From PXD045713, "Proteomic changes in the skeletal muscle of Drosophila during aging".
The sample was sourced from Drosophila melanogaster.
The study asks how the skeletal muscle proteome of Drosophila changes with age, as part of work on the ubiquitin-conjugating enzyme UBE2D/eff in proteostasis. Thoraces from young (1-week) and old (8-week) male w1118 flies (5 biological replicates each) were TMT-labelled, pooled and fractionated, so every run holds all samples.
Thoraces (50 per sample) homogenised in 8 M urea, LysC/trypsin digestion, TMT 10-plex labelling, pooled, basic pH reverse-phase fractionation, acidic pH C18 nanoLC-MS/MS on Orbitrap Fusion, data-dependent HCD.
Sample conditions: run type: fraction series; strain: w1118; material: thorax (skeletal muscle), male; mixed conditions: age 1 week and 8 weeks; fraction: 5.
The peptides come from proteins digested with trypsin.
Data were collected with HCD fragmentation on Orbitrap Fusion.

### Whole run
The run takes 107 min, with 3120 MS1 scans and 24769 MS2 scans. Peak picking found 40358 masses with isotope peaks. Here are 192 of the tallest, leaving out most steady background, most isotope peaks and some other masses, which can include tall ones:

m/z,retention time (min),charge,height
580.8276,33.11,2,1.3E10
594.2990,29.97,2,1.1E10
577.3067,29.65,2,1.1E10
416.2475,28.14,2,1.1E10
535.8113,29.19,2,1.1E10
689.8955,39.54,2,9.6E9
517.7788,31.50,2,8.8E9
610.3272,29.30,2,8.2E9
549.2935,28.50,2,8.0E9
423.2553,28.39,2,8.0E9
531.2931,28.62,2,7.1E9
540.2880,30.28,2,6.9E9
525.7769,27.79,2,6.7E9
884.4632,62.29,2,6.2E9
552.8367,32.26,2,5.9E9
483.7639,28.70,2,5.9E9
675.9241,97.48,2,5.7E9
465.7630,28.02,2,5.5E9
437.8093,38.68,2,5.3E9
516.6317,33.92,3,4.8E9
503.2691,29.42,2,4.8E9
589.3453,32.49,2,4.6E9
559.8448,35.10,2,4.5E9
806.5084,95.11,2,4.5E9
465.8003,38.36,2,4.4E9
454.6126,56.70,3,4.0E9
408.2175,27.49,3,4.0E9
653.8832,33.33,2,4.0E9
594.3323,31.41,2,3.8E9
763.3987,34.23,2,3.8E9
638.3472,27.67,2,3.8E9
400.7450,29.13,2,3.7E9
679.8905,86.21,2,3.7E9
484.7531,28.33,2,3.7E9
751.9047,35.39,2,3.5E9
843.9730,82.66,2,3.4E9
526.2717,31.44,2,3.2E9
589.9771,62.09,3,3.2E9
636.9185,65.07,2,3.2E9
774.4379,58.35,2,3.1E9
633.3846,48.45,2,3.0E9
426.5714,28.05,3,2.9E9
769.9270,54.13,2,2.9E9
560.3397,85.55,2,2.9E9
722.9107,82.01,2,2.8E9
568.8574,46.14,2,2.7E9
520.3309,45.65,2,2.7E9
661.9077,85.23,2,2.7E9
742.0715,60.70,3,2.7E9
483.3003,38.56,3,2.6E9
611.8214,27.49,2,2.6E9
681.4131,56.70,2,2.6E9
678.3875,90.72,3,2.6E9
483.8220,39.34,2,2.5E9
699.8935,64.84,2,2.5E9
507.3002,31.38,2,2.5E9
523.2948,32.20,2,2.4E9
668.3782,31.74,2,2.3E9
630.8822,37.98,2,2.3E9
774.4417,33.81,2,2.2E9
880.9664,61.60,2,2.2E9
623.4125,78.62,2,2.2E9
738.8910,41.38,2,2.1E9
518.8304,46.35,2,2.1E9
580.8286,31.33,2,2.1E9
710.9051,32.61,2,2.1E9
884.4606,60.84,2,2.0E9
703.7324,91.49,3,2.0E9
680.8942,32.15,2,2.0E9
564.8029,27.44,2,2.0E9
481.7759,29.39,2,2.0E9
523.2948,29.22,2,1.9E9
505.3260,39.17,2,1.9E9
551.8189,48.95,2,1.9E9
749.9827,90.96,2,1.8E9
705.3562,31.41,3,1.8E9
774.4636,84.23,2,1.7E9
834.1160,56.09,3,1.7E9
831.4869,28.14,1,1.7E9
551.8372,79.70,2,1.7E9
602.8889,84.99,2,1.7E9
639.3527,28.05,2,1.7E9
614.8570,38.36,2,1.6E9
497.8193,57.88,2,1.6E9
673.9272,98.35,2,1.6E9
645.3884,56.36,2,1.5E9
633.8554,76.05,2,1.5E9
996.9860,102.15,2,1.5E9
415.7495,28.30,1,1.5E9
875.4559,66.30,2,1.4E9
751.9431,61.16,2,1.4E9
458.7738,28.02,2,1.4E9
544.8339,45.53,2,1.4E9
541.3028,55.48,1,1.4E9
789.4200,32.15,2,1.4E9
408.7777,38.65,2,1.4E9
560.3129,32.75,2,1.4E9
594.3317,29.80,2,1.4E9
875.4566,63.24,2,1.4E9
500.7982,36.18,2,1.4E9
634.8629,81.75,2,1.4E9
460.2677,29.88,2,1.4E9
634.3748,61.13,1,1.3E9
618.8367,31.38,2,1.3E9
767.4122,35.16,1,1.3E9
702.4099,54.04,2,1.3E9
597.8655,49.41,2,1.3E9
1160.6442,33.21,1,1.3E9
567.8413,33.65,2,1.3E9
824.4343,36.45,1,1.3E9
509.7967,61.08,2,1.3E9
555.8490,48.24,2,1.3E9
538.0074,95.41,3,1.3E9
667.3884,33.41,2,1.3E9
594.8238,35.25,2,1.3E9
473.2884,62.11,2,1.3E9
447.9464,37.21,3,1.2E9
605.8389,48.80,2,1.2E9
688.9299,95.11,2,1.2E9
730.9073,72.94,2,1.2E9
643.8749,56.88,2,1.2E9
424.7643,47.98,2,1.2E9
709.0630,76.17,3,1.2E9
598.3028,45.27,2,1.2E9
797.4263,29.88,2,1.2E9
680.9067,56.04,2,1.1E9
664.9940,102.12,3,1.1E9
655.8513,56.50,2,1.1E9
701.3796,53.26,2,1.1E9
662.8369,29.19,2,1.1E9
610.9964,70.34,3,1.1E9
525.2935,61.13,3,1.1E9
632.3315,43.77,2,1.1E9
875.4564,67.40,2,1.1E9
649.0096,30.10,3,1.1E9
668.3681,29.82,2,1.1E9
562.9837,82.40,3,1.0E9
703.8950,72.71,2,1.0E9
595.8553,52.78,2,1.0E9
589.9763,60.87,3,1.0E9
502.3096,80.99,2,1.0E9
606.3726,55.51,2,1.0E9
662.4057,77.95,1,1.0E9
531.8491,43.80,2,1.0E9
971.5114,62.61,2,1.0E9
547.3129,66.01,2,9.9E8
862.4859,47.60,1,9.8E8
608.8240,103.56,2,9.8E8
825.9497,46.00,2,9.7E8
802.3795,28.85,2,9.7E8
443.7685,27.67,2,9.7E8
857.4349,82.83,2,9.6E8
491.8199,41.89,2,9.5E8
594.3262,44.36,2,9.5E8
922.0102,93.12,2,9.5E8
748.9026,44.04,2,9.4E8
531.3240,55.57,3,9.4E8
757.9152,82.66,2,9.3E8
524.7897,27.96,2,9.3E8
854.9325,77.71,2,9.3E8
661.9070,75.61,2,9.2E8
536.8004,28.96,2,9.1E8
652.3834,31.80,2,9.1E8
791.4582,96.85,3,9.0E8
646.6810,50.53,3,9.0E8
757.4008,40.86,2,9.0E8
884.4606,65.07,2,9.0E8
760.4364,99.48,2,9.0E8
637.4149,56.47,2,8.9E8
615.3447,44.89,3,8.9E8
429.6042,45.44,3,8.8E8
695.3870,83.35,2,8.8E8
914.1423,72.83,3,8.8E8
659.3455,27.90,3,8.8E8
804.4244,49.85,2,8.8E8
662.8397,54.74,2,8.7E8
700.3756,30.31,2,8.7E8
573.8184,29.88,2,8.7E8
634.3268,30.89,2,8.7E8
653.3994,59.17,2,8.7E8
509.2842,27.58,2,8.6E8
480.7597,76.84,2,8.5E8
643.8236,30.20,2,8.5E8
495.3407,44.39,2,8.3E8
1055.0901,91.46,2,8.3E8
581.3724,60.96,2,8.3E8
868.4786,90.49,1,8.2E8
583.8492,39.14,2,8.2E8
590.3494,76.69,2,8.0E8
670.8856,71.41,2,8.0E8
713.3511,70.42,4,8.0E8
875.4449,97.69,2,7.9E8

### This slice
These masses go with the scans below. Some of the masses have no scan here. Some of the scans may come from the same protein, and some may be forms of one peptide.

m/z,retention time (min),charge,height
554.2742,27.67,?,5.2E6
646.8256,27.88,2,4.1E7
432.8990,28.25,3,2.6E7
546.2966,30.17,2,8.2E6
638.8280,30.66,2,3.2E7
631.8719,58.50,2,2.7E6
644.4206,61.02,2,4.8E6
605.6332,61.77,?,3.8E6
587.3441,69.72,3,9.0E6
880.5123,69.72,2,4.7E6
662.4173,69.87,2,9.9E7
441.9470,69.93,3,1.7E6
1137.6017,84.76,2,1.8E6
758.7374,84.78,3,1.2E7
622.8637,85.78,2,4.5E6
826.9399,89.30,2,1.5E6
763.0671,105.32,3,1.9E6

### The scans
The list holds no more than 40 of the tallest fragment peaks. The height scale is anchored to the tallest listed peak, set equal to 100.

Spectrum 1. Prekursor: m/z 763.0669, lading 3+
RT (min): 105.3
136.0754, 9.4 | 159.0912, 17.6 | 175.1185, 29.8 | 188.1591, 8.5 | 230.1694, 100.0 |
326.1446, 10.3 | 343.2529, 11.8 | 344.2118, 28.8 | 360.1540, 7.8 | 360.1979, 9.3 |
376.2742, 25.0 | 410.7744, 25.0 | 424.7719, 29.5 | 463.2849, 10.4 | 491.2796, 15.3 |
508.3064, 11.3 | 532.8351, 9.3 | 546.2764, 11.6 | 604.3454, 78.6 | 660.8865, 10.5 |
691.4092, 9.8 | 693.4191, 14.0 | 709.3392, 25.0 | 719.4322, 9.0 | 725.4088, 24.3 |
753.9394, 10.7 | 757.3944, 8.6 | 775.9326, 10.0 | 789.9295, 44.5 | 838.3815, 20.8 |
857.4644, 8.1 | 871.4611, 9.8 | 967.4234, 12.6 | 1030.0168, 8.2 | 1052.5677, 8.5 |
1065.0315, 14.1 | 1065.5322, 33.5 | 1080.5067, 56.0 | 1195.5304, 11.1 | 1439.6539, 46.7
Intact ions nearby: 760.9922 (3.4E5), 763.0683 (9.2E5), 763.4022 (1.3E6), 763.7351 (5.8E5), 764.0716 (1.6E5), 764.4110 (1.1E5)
Peptide call: (+229.16)-NFK(+229.16)PFDLEEYWGQR
Probability correct: 0.99
Fragment annotation: 175.1185 [y1] | 360.1979 [y3] | 546.2764 [y4] | 709.3392 [y5] | 838.3815 [y6] | 967.4234 [y7] | 1080.5067 [y8] | 1195.5304 [y9] | 1439.6539 [y11] | 344.2118 [b1] | 491.2796 [b2] | 424.7719 [b3(2+)] | 604.3454 [b6(2+)] | 660.8865 [b7(2+)] | 725.4088 [b8(2+)] | 789.9295 [b9(2+)] | 871.4611 [b10(2+)] | 463.2849 [a2] | 757.3944 [precursor-NH3(3+)] | 360.1540 [internal PFD] | 136.0754 [immonium Y] | 159.0912 [immonium W] | 230.1694 [intact tag]

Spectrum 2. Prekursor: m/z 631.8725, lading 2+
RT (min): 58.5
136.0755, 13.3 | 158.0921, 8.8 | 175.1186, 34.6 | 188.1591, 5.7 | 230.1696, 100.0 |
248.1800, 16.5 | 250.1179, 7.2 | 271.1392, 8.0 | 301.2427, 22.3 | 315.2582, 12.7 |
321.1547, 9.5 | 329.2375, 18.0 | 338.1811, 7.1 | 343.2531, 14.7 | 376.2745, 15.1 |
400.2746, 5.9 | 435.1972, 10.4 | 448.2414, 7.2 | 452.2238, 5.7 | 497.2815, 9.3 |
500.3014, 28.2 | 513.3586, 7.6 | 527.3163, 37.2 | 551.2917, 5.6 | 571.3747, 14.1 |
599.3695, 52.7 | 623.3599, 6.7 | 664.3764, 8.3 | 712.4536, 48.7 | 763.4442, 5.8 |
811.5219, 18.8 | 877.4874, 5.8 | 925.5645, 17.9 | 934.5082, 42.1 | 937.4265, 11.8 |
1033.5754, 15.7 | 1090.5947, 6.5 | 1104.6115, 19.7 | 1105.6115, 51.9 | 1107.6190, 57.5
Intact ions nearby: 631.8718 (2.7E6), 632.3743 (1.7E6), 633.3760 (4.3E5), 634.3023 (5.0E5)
Peptide call: (+229.16)-VGNVLVNYR
Probability correct: 0.99
Fragment annotation: 175.1186 [y1] | 338.1811 [y2] | 452.2238 [y3] | 551.2917 [y4] | 664.3764 [y5] | 763.4442 [y6] | 877.4874 [y7] | 934.5082 [y8] | 329.2375 [b1] | 500.3014 [b3] | 599.3695 [b4] | 712.4536 [b5] | 811.5219 [b6] | 925.5645 [b7] | 158.0921 [y1-NH3] | 321.1547 [y2-NH3] | 435.1972 [y3-NH3] | 301.2427 [a1] | 571.3747 [a4] | 623.3599 [precursor-NH3(2+)] | 271.1392 [internal GNV] | 136.0755 [immonium Y] | 230.1696 [intact tag]

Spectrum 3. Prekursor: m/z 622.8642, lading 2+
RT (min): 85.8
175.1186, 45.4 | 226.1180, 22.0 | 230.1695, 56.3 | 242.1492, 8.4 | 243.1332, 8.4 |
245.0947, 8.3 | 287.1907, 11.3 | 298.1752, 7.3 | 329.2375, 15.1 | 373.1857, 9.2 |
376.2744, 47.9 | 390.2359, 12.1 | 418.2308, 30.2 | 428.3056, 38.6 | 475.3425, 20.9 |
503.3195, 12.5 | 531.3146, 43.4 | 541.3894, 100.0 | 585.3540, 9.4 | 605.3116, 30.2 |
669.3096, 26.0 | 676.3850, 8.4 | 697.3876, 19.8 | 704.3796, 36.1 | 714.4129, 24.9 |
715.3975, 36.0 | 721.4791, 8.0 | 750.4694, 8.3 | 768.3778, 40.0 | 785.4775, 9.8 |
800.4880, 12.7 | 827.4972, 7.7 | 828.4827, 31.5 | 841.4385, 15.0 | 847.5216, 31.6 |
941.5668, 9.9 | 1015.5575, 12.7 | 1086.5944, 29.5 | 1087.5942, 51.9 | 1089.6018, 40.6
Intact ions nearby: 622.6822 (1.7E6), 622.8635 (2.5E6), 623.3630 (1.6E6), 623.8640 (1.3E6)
Peptide call: (+229.16)-GMLPSLLER
Probability correct: 0.99
Fragment annotation: 175.1186 [y1] | 714.4129 [y6] | 827.4972 [y7] | 287.1907 [b1] | 418.2308 [b2] | 531.3146 [b3] | 715.3975 [b5] | 828.4827 [b6] | 941.5668 [b7] | 697.3876 [b5-H2O] | 390.2359 [a2] | 503.3195 [a3] | 800.4880 [a6] | 298.1752 [internal LPS] | 230.1695 [intact tag]
Probable second peptide in the scan: (+229.16)-M(+15.99)YEVHIPQFVK(+229.16), 3+, precursor 622.35. Ions: 376.2744 [y1] | 475.3425 [y2] | 669.3096 [b3] | 750.4694 [y4] | 768.3778 [b4] | 847.5216 [y5]

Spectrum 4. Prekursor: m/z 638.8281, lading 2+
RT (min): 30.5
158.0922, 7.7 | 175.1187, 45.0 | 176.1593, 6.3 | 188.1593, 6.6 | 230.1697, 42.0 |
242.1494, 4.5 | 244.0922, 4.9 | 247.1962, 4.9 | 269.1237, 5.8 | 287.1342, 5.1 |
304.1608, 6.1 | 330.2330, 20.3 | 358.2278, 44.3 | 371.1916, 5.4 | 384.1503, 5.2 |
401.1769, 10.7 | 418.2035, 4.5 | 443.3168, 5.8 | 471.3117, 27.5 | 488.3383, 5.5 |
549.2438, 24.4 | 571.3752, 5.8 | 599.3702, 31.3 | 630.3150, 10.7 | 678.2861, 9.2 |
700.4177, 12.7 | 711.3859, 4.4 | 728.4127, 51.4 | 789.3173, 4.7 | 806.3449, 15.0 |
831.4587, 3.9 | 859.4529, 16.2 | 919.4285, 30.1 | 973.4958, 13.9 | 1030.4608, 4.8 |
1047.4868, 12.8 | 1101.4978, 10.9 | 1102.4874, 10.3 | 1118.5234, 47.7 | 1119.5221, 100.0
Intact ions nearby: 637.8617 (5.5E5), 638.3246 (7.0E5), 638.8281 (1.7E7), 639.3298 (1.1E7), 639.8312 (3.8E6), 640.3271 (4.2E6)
Peptide call: (+229.16)-QLQEMNER
Probability correct: 0.99
Fragment annotation: 175.1187 [y1] | 304.1608 [y2] | 418.2035 [y3] | 549.2438 [y4] | 678.2861 [y5] | 806.3449 [y6] | 919.4285 [y7] | 358.2278 [b1] | 471.3117 [b2] | 599.3702 [b3] | 728.4127 [b4] | 859.4529 [b5] | 973.4958 [b6] | 158.0922 [y1-NH3] | 287.1342 [y2-NH3] | 401.1769 [y3-NH3] | 789.3173 [y6-NH3] | 711.3859 [b4-NH3] | 330.2330 [a1] | 443.3168 [a2] | 571.3752 [a3] | 700.4177 [a4] | 831.4587 [a5] | 630.3150 [precursor-NH3(2+)] | 242.1494 [internal LQ] | 244.0922 [internal NE] | 371.1916 [internal LQE] | 230.1697 [intact tag]

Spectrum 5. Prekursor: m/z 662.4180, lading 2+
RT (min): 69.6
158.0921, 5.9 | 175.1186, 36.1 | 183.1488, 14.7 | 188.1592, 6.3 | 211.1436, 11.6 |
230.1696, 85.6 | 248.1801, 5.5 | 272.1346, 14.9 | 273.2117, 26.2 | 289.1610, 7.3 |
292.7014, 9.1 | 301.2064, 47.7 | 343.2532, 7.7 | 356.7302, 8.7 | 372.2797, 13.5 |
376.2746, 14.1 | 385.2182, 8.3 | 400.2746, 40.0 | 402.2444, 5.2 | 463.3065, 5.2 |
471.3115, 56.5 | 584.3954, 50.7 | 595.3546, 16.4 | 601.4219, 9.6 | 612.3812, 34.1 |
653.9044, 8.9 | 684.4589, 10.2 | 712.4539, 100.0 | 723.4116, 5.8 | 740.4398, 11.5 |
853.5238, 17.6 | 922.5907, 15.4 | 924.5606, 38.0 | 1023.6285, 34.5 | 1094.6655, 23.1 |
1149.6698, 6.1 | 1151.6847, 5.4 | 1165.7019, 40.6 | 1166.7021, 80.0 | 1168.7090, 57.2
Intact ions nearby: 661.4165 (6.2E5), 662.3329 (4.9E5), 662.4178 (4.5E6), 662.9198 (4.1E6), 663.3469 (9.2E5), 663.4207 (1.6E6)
Peptide call: (+229.16)-AVALQPIINR
Probability correct: 0.99
Fragment annotation: 175.1186 [y1] | 289.1610 [y2] | 402.2444 [y3] | 612.3812 [y5] | 740.4398 [y6] | 853.5238 [y7] | 924.5606 [y8] | 1023.6285 [y9] | 301.2064 [b1] | 400.2746 [b2] | 471.3115 [b3] | 584.3954 [b4] | 712.4539 [b5] | 922.5907 [b7] | 158.0921 [y1-NH3] | 272.1346 [y2-NH3] | 385.2182 [y3-NH3] | 595.3546 [y5-NH3] | 723.4116 [y6-NH3] | 273.2117 [a1] | 372.2797 [a2] | 684.4589 [a5] | 653.9044 [precursor-NH3(2+)] | 183.1488 [internal PI-CO] | 211.1436 [internal PI] | 230.1696 [intact tag]

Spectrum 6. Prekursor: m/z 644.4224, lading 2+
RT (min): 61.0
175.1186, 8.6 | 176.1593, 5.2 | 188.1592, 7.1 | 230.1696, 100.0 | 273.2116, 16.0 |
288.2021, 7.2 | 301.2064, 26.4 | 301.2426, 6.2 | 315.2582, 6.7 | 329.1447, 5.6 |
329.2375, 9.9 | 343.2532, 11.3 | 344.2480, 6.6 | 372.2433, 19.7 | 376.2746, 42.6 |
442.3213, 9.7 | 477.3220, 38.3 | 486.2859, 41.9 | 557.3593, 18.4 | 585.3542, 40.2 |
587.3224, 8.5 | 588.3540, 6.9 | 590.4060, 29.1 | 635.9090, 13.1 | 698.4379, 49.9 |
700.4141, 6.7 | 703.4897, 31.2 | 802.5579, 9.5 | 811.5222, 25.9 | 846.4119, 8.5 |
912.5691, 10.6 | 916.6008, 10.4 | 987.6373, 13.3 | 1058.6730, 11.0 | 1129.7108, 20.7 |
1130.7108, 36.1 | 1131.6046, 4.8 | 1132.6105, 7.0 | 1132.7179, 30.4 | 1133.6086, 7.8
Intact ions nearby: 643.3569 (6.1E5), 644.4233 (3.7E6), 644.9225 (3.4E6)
Peptide call: (+229.16)-AANVLITK(+229.16)
Probability correct: 0.99
Fragment annotation: 376.2746 [y1] | 477.3220 [y2] | 590.4060 [y3] | 703.4897 [y4] | 802.5579 [y5] | 916.6008 [y6] | 987.6373 [y7] | 301.2064 [b1] | 372.2433 [b2] | 486.2859 [b3] | 585.3542 [b4] | 698.4379 [b5] | 811.5222 [b6] | 912.5691 [b7] | 273.2116 [a1] | 344.2480 [a2] | 557.3593 [a4] | 635.9090 [precursor-NH3(2+)] | 230.1696 [intact tag]

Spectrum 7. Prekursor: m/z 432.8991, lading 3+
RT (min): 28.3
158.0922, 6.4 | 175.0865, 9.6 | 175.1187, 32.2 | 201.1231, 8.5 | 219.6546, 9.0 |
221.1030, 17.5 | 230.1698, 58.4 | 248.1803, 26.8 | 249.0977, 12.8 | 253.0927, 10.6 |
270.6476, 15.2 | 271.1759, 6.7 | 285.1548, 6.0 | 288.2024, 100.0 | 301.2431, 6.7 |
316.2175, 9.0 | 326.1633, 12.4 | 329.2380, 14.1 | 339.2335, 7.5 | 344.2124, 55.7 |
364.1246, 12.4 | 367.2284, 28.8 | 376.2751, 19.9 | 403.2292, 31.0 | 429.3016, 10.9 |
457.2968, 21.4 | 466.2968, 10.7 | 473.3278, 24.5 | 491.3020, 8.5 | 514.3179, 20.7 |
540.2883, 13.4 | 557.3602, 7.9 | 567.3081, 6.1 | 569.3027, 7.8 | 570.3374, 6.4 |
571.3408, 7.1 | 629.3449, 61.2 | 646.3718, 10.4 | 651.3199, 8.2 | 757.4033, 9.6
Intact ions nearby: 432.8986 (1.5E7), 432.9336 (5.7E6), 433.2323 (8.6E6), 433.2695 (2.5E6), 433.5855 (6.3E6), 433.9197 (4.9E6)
Peptide call: (+229.16)-NLGDQHDIR
Probability correct: 0.99
Fragment annotation: 175.1187 [y1] | 288.2024 [y2] | 403.2292 [y3] | 540.2883 [y4] | 270.6476 [y4(2+)] | 344.2124 [b1] | 457.2968 [b2] | 514.3179 [b3] | 629.3449 [b4] | 757.4033 [b5] | 158.0922 [y1-NH3] | 271.1759 [y2-NH3] | 651.3199 [y5-NH3] | 326.1633 [y5-NH3(2+)] | 316.2175 [a1] | 429.3016 [a2] | 253.0927 [internal HD] | 230.1698 [intact tag]

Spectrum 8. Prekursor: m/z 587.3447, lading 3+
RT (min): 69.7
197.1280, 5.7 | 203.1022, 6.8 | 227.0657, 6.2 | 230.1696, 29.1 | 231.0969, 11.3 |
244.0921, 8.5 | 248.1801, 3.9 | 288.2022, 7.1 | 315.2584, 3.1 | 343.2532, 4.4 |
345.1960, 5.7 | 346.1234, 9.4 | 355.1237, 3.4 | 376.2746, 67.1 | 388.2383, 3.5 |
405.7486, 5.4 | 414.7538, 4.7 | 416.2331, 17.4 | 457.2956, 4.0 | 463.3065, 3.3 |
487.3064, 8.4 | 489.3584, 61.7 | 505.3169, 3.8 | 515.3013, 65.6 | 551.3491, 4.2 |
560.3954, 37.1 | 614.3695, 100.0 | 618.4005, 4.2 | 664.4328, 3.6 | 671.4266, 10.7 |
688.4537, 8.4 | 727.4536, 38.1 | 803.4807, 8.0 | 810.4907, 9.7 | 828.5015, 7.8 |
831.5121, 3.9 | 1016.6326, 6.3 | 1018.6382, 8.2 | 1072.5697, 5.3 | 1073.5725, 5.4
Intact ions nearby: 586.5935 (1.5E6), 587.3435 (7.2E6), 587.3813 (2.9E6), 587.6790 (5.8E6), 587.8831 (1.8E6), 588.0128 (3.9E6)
Peptide call: (+229.16)-DAVVITEDQALK(+229.16)
Probability correct: 0.99
Fragment annotation: 376.2746 [y1] | 489.3584 [y2] | 560.3954 [y3] | 688.4537 [y4] | 803.4807 [y5] | 345.1960 [b1] | 416.2331 [b2] | 515.3013 [b3] | 614.3695 [b4] | 727.4536 [b5] | 828.5015 [b6] | 1072.5697 [b8] | 671.4266 [y4-NH3] | 810.4907 [b6-H2O] | 388.2383 [a2] | 487.3064 [a3] | 203.1022 [internal TE-CO] | 231.0969 [internal TE] | 244.0921 [internal DQ] | 346.1234 [internal TED] | 230.1696 [intact tag] | 1073.5725 [b8 13C]

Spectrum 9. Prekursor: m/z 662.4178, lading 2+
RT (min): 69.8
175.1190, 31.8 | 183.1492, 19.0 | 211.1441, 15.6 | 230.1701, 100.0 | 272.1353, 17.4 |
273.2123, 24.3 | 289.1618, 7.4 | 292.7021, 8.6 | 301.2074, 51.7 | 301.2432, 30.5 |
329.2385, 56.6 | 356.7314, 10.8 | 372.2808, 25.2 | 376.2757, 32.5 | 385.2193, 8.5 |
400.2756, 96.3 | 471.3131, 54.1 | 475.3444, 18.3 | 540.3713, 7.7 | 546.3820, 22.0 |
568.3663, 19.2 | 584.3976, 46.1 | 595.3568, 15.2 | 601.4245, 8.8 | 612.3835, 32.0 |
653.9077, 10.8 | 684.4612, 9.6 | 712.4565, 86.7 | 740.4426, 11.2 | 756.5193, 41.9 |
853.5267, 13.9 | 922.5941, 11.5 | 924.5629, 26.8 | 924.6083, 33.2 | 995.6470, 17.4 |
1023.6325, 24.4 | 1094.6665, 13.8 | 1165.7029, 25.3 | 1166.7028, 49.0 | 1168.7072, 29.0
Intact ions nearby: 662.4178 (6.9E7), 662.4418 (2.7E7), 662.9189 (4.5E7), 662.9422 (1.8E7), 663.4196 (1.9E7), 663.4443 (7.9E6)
The same precursor as scan 5 and at about the same time. The peaks in common include scan 5's b7, y1, y2, y5, y6, y7, y8 and y9.
Peptide call: (+229.16)-AVALQPIINR
Probability correct: 0.99
Fragment annotation: 175.1190 [y1] | 289.1618 [y2] | 612.3835 [y5] | 740.4426 [y6] | 853.5267 [y7] | 924.5629 [y8] | 1023.6325 [y9] | 301.2074 [b1] | 400.2756 [b2] | 471.3131 [b3] | 584.3976 [b4] | 712.4565 [b5] | 922.5941 [b7] | 272.1353 [y2-NH3] | 385.2193 [y3-NH3] | 595.3568 [y5-NH3] | 273.2123 [a1] | 372.2808 [a2] | 684.4612 [a5] | 653.9077 [precursor-NH3(2+)] | 183.1492 [internal PI-CO] | 211.1441 [internal PI] | 230.1701 [intact tag]
Probable second peptide in the scan: (+229.16)-VAPAPLAVK(+229.16), 2+, precursor 662.44. Ions: 376.2757 [y1] | 475.3444 [y2] | 546.3820 [y3] | 568.3663 [b4] | 756.5193 [y5] | 924.6083 [y7] | 995.6470 [y8]

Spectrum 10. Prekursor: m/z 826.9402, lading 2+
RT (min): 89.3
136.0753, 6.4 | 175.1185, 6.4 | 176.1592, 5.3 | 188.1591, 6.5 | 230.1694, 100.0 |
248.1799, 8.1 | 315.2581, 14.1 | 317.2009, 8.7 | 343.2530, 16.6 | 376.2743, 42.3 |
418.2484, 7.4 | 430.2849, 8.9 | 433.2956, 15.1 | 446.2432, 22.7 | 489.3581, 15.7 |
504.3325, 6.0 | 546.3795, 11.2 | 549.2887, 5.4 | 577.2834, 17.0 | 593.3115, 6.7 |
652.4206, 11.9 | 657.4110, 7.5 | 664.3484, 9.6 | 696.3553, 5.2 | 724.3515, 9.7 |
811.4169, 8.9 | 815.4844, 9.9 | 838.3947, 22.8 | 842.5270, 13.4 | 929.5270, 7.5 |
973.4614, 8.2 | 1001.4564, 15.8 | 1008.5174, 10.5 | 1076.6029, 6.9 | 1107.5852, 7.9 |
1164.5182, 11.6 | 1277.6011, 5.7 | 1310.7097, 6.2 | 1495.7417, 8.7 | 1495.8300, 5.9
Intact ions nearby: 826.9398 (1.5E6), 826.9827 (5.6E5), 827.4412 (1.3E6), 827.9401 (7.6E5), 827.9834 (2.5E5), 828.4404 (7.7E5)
Peptide call: (+229.16)-SEMFNYYLK(+229.16)
Probability correct: 0.99
Fragment annotation: 376.2743 [y1] | 489.3581 [y2] | 652.4206 [y3] | 815.4844 [y4] | 929.5270 [y5] | 1076.6029 [y6] | 317.2009 [b1] | 446.2432 [b2] | 577.2834 [b3] | 724.3515 [b4] | 838.3947 [b5] | 1001.4564 [b6] | 1164.5182 [b7] | 1277.6011 [b8] | 418.2484 [a2] | 549.2887 [a3] | 696.3553 [a4] | 973.4614 [a6] | 136.0753 [immonium Y] | 230.1694 [intact tag]
Probable second peptide in the scan: (+229.16)-ISFSTNEVLGK(+229.16), 2+, precursor 826.98. Ions: 430.2849 [b2] | 433.2956 [y2] | 546.3795 [y3] | 1008.5174 [b7] | 1107.5852 [b8] | 1310.7097 [y10]

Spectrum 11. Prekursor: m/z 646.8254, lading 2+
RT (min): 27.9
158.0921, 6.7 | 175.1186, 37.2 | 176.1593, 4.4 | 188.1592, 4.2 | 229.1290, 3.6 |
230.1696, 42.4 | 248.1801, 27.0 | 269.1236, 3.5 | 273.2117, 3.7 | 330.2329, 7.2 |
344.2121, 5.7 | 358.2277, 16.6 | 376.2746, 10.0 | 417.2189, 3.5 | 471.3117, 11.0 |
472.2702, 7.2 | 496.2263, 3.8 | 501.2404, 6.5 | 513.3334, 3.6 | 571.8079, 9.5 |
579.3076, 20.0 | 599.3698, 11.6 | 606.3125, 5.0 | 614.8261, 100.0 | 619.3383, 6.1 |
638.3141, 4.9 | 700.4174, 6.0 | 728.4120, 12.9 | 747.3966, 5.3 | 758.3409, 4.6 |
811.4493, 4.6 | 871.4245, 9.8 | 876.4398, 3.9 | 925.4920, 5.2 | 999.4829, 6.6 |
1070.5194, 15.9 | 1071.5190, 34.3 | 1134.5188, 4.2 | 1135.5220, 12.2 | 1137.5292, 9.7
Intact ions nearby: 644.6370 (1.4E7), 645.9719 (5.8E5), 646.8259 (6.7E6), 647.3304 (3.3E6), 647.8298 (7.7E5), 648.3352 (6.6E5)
Against scan 4, the neutral mass is about 15.99 Da heavier. The peaks in common include that scan's b1, b2, b3, b4 and y1.
Peptide call: (+229.16)-QLQEM(+15.99)NER
Probability correct: 0.98
Fragment annotation: 175.1186 [y1] | 358.2277 [b1] | 471.3117 [b2] | 599.3698 [b3] | 728.4120 [b4] | 158.0921 [y1-NH3] | 501.2404 [y4-CH4SO] | 758.3409 [y6-CH4SO] | 871.4245 [y7-CH4SO] | 811.4493 [b5-CH4SO] | 925.4920 [b6-CH4SO] | 330.2329 [a1] | 700.4174 [a4] | 614.8261 [precursor-CH4SO(2+)] | 638.3141 [precursor-NH3(2+)] | 230.1696 [intact tag]

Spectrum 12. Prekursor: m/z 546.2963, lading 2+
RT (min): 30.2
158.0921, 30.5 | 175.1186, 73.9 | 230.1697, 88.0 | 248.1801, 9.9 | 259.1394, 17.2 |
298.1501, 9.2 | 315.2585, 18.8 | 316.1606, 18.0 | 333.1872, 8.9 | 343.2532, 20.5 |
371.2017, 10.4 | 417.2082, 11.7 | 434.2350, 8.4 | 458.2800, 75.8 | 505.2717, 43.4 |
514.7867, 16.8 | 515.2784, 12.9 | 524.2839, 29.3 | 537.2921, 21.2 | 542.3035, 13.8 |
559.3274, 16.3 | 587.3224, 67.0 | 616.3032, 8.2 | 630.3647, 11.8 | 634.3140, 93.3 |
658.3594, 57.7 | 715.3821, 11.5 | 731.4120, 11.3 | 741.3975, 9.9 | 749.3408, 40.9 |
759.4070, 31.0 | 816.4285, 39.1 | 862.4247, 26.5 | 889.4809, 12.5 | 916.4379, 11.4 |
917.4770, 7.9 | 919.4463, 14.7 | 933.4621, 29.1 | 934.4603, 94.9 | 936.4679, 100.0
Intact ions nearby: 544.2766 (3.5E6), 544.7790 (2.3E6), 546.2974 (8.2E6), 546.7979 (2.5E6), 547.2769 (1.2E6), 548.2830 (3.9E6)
Peptide call: (+229.16)-LDEATGTR
Probability correct: 0.99
Fragment annotation: 175.1186 [y1] | 333.1872 [y3] | 434.2350 [y4] | 505.2717 [y5] | 634.3140 [y6] | 749.3408 [y7] | 343.2532 [b1] | 458.2800 [b2] | 587.3224 [b3] | 658.3594 [b4] | 759.4070 [b5] | 816.4285 [b6] | 917.4770 [b7] | 158.0921 [y1-NH3] | 259.1394 [y2-NH3] | 316.1606 [y3-NH3] | 417.2082 [y4-NH3] | 616.3032 [y6-H2O] | 741.3975 [b5-H2O] | 315.2585 [a1] | 559.3274 [a3] | 630.3647 [a4] | 731.4120 [a5] | 889.4809 [a7] | 537.2921 [precursor-H2O(2+)] | 230.1697 [intact tag]

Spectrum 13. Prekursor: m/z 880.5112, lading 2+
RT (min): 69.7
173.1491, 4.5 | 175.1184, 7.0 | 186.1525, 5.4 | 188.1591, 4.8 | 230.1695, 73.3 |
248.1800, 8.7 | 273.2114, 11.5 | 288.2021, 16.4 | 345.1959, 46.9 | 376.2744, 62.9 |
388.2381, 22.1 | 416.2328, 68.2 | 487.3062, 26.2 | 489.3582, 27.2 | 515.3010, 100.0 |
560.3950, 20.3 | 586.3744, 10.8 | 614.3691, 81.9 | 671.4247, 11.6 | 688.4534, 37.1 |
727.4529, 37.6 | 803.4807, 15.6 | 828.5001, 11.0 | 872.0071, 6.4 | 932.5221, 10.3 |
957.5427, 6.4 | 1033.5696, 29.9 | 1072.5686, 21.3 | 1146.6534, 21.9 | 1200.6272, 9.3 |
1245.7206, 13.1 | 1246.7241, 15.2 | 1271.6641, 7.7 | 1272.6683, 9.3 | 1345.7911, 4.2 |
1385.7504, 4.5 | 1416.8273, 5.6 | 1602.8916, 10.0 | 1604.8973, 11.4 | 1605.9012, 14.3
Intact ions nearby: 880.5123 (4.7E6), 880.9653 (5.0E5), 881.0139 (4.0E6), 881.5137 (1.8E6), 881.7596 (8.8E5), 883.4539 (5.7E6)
The same neutral mass as scan 8, in a different charge state and at about the same time. Shared peaks include scan 8's b5, b6, b8, y1, y2, y3, y4 and y5.
Peptide call: (+229.16)-DAVVITEDQALK(+229.16)
Probability correct: 0.99
Fragment annotation: 376.2744 [y1] | 489.3582 [y2] | 560.3950 [y3] | 688.4534 [y4] | 803.4807 [y5] | 932.5221 [y6] | 1033.5696 [y7] | 1146.6534 [y8] | 1245.7206 [y9] | 345.1959 [b1] | 416.2328 [b2] | 515.3010 [b3] | 614.3691 [b4] | 727.4529 [b5] | 828.5001 [b6] | 957.5427 [b7] | 1072.5686 [b8] | 1200.6272 [b9] | 1271.6641 [b10] | 671.4247 [y4-NH3] | 388.2381 [a2] | 487.3062 [a3] | 586.3744 [a4] | 230.1695 [intact tag] | 1246.7241 [y9 13C] | 1272.6683 [b10 13C]

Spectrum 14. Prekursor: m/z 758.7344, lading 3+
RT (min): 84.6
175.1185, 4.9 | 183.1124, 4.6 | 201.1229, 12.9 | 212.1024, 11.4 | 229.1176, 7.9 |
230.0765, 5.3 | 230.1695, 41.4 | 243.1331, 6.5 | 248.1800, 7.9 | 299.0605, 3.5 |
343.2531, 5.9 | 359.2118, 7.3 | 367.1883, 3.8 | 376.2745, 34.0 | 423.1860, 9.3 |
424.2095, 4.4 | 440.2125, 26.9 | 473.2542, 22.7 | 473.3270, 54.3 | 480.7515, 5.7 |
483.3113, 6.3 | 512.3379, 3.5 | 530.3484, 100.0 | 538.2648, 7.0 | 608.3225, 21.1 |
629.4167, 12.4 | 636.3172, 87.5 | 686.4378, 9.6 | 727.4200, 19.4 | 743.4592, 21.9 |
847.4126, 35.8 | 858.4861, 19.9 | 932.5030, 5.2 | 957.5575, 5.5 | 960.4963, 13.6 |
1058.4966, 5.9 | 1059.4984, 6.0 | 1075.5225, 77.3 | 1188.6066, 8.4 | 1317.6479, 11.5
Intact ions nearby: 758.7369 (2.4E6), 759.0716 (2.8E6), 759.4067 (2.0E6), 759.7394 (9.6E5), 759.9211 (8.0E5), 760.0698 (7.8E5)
Peptide call: (+229.16)-ENYPNLDIEVDGGVGPK(+229.16)
Probability correct: 0.99
Fragment annotation: 376.2745 [y1] | 473.3270 [y2] | 530.3484 [y3] | 629.4167 [y4] | 686.4378 [y5] | 743.4592 [y6] | 858.4861 [y7] | 957.5575 [y8] | 359.2118 [b1] | 473.2542 [b2] | 636.3172 [b3] | 847.4126 [b5] | 960.4963 [b6] | 1075.5225 [b7] | 1188.6066 [b8] | 1317.6479 [b9] | 512.3379 [y3-H2O] | 1058.4966 [b7-NH3] | 608.3225 [a3] | 932.5030 [a6] | 201.1229 [internal LD-CO] | 212.1024 [internal PN] | 229.1176 [internal LD] | 230.0765 [internal DGG] | 243.1331 [internal IE] | 440.2125 [internal PNLD] | 230.1695 [intact tag] | 1059.4984 [b7-NH3 13C]

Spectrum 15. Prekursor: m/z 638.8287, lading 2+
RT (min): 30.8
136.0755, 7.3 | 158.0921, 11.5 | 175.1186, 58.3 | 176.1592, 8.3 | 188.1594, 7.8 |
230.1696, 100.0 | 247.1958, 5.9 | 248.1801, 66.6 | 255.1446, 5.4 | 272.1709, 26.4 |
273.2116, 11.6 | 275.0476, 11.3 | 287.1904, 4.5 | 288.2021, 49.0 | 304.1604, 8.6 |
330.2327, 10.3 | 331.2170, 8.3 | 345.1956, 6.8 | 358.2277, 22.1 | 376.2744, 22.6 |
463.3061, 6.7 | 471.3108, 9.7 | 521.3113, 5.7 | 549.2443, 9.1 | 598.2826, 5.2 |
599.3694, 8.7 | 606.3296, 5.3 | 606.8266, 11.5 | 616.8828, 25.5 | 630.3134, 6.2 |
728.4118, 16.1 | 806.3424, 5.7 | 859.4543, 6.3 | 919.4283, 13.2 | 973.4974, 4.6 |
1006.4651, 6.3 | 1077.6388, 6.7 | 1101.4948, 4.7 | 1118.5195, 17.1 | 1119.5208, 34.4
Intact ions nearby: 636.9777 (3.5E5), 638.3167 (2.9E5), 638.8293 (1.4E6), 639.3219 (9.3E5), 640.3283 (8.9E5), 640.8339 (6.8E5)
The same precursor as scan 4 and at about the same time. The peaks in common include scan 4's b4, b5, b6, y1, y2, y4, y6 and y7.
Peptide call: (+229.16)-QLQEMNER
Probability correct: 0.99
Fragment annotation: 175.1186 [y1] | 304.1604 [y2] | 549.2443 [y4] | 806.3424 [y6] | 919.4283 [y7] | 358.2277 [b1] | 471.3108 [b2] | 599.3694 [b3] | 728.4118 [b4] | 859.4543 [b5] | 973.4974 [b6] | 158.0921 [y1-NH3] | 330.2327 [a1] | 630.3134 [precursor-NH3(2+)] | 230.1696 [intact tag]

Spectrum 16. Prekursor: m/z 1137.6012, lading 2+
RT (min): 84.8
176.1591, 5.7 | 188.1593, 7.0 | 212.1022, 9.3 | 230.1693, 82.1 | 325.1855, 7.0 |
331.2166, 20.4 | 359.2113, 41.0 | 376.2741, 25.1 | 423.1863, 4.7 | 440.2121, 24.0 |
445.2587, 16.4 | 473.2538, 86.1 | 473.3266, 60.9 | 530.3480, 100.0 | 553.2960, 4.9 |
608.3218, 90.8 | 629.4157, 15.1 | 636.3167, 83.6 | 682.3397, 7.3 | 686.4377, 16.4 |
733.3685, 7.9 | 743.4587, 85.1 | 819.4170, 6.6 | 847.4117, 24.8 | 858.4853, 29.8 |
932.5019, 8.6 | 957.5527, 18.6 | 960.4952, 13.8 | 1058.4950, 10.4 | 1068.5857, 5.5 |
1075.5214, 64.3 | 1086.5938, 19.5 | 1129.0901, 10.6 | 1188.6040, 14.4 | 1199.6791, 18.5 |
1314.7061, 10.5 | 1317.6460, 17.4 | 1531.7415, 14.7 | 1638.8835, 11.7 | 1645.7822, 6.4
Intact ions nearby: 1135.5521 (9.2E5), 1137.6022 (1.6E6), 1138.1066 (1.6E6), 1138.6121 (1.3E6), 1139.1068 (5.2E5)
The same neutral mass as scan 14, at another charge and at about the same time. Recurring here: that scan's y1, y2, y3, y4, y5, y6, y7 and y8.
Peptide call: (+229.16)-ENYPNLDIEVDGGVGPK(+229.16)
Probability correct: 0.99
Fragment annotation: 376.2741 [y1] | 473.3266 [y2] | 530.3480 [y3] | 629.4157 [y4] | 686.4377 [y5] | 743.4587 [y6] | 858.4853 [y7] | 957.5527 [y8] | 1086.5938 [y9] | 1199.6791 [y10] | 1314.7061 [y11] | 1638.8835 [y14] | 359.2113 [b1] | 473.2538 [b2] | 636.3167 [b3] | 733.3685 [b4] | 847.4117 [b5] | 960.4952 [b6] | 1075.5214 [b7] | 1188.6040 [b8] | 1317.6460 [b9] | 1531.7415 [b11] | 1645.7822 [b13] | 1068.5857 [y9-H2O] | 1058.4950 [b7-NH3] | 331.2166 [a1] | 445.2587 [a2] | 608.3218 [a3] | 819.4170 [a5] | 932.5019 [a6] | 1129.0901 [precursor-NH3(2+)] | 212.1022 [internal PN] | 325.1855 [internal PNL] | 440.2121 [internal PNLD] | 553.2960 [internal PNLDI] | 682.3397 [internal PNLDIE] | 230.1693 [intact tag]

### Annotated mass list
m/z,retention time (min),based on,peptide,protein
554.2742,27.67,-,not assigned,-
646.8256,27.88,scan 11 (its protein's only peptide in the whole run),(+229.16)-QLQEM(+15.99)NER,gag (rests on one peptide)
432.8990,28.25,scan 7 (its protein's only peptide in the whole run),(+229.16)-NLGDQHDIR,Sf3b3 (rests on one peptide)
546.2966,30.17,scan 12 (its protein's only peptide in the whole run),(+229.16)-LDEATGTR,MetRS-m (rests on one peptide)
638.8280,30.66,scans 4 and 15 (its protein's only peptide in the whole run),(+229.16)-QLQEMNER,gag (rests on one peptide)
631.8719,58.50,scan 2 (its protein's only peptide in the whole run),(+229.16)-VGNVLVNYR,Oatp33Ea (rests on one peptide)
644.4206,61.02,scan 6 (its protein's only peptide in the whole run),(+229.16)-AANVLITK(+229.16),Cdk9 (rests on one peptide)
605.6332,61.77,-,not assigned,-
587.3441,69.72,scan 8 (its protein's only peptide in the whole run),(+229.16)-DAVVITEDQALK(+229.16),Tmem126 (rests on one peptide)
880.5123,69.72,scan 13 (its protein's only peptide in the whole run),(+229.16)-DAVVITEDQALK(+229.16),Tmem126 (rests on one peptide)
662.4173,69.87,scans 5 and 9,(+229.16)-AVALQPIINR,Gss2
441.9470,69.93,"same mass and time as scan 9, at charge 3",(+229.16)-AVALQPIINR,Gss2
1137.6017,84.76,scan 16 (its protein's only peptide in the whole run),(+229.16)-ENYPNLDIEVDGGVGPK(+229.16),Rpe (rests on one peptide)
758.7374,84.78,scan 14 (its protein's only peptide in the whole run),(+229.16)-ENYPNLDIEVDGGVGPK(+229.16),Rpe (rests on one peptide)
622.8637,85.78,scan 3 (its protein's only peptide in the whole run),(+229.16)-GMLPSLLER,"Uncharacterized protein, isoform C (M9MRV7) (rests on one peptide)"
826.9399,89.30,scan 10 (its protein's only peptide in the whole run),(+229.16)-SEMFNYYLK(+229.16),Endoplasmic reticulum-Golgi intermediate compartment protein 3 (Q9VUM3) (rests on one peptide)
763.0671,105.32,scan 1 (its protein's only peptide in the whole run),(+229.16)-NFK(+229.16)PFDLEEYWGQR,GEO11246p1 (Q9VL29) (rests on one peptide)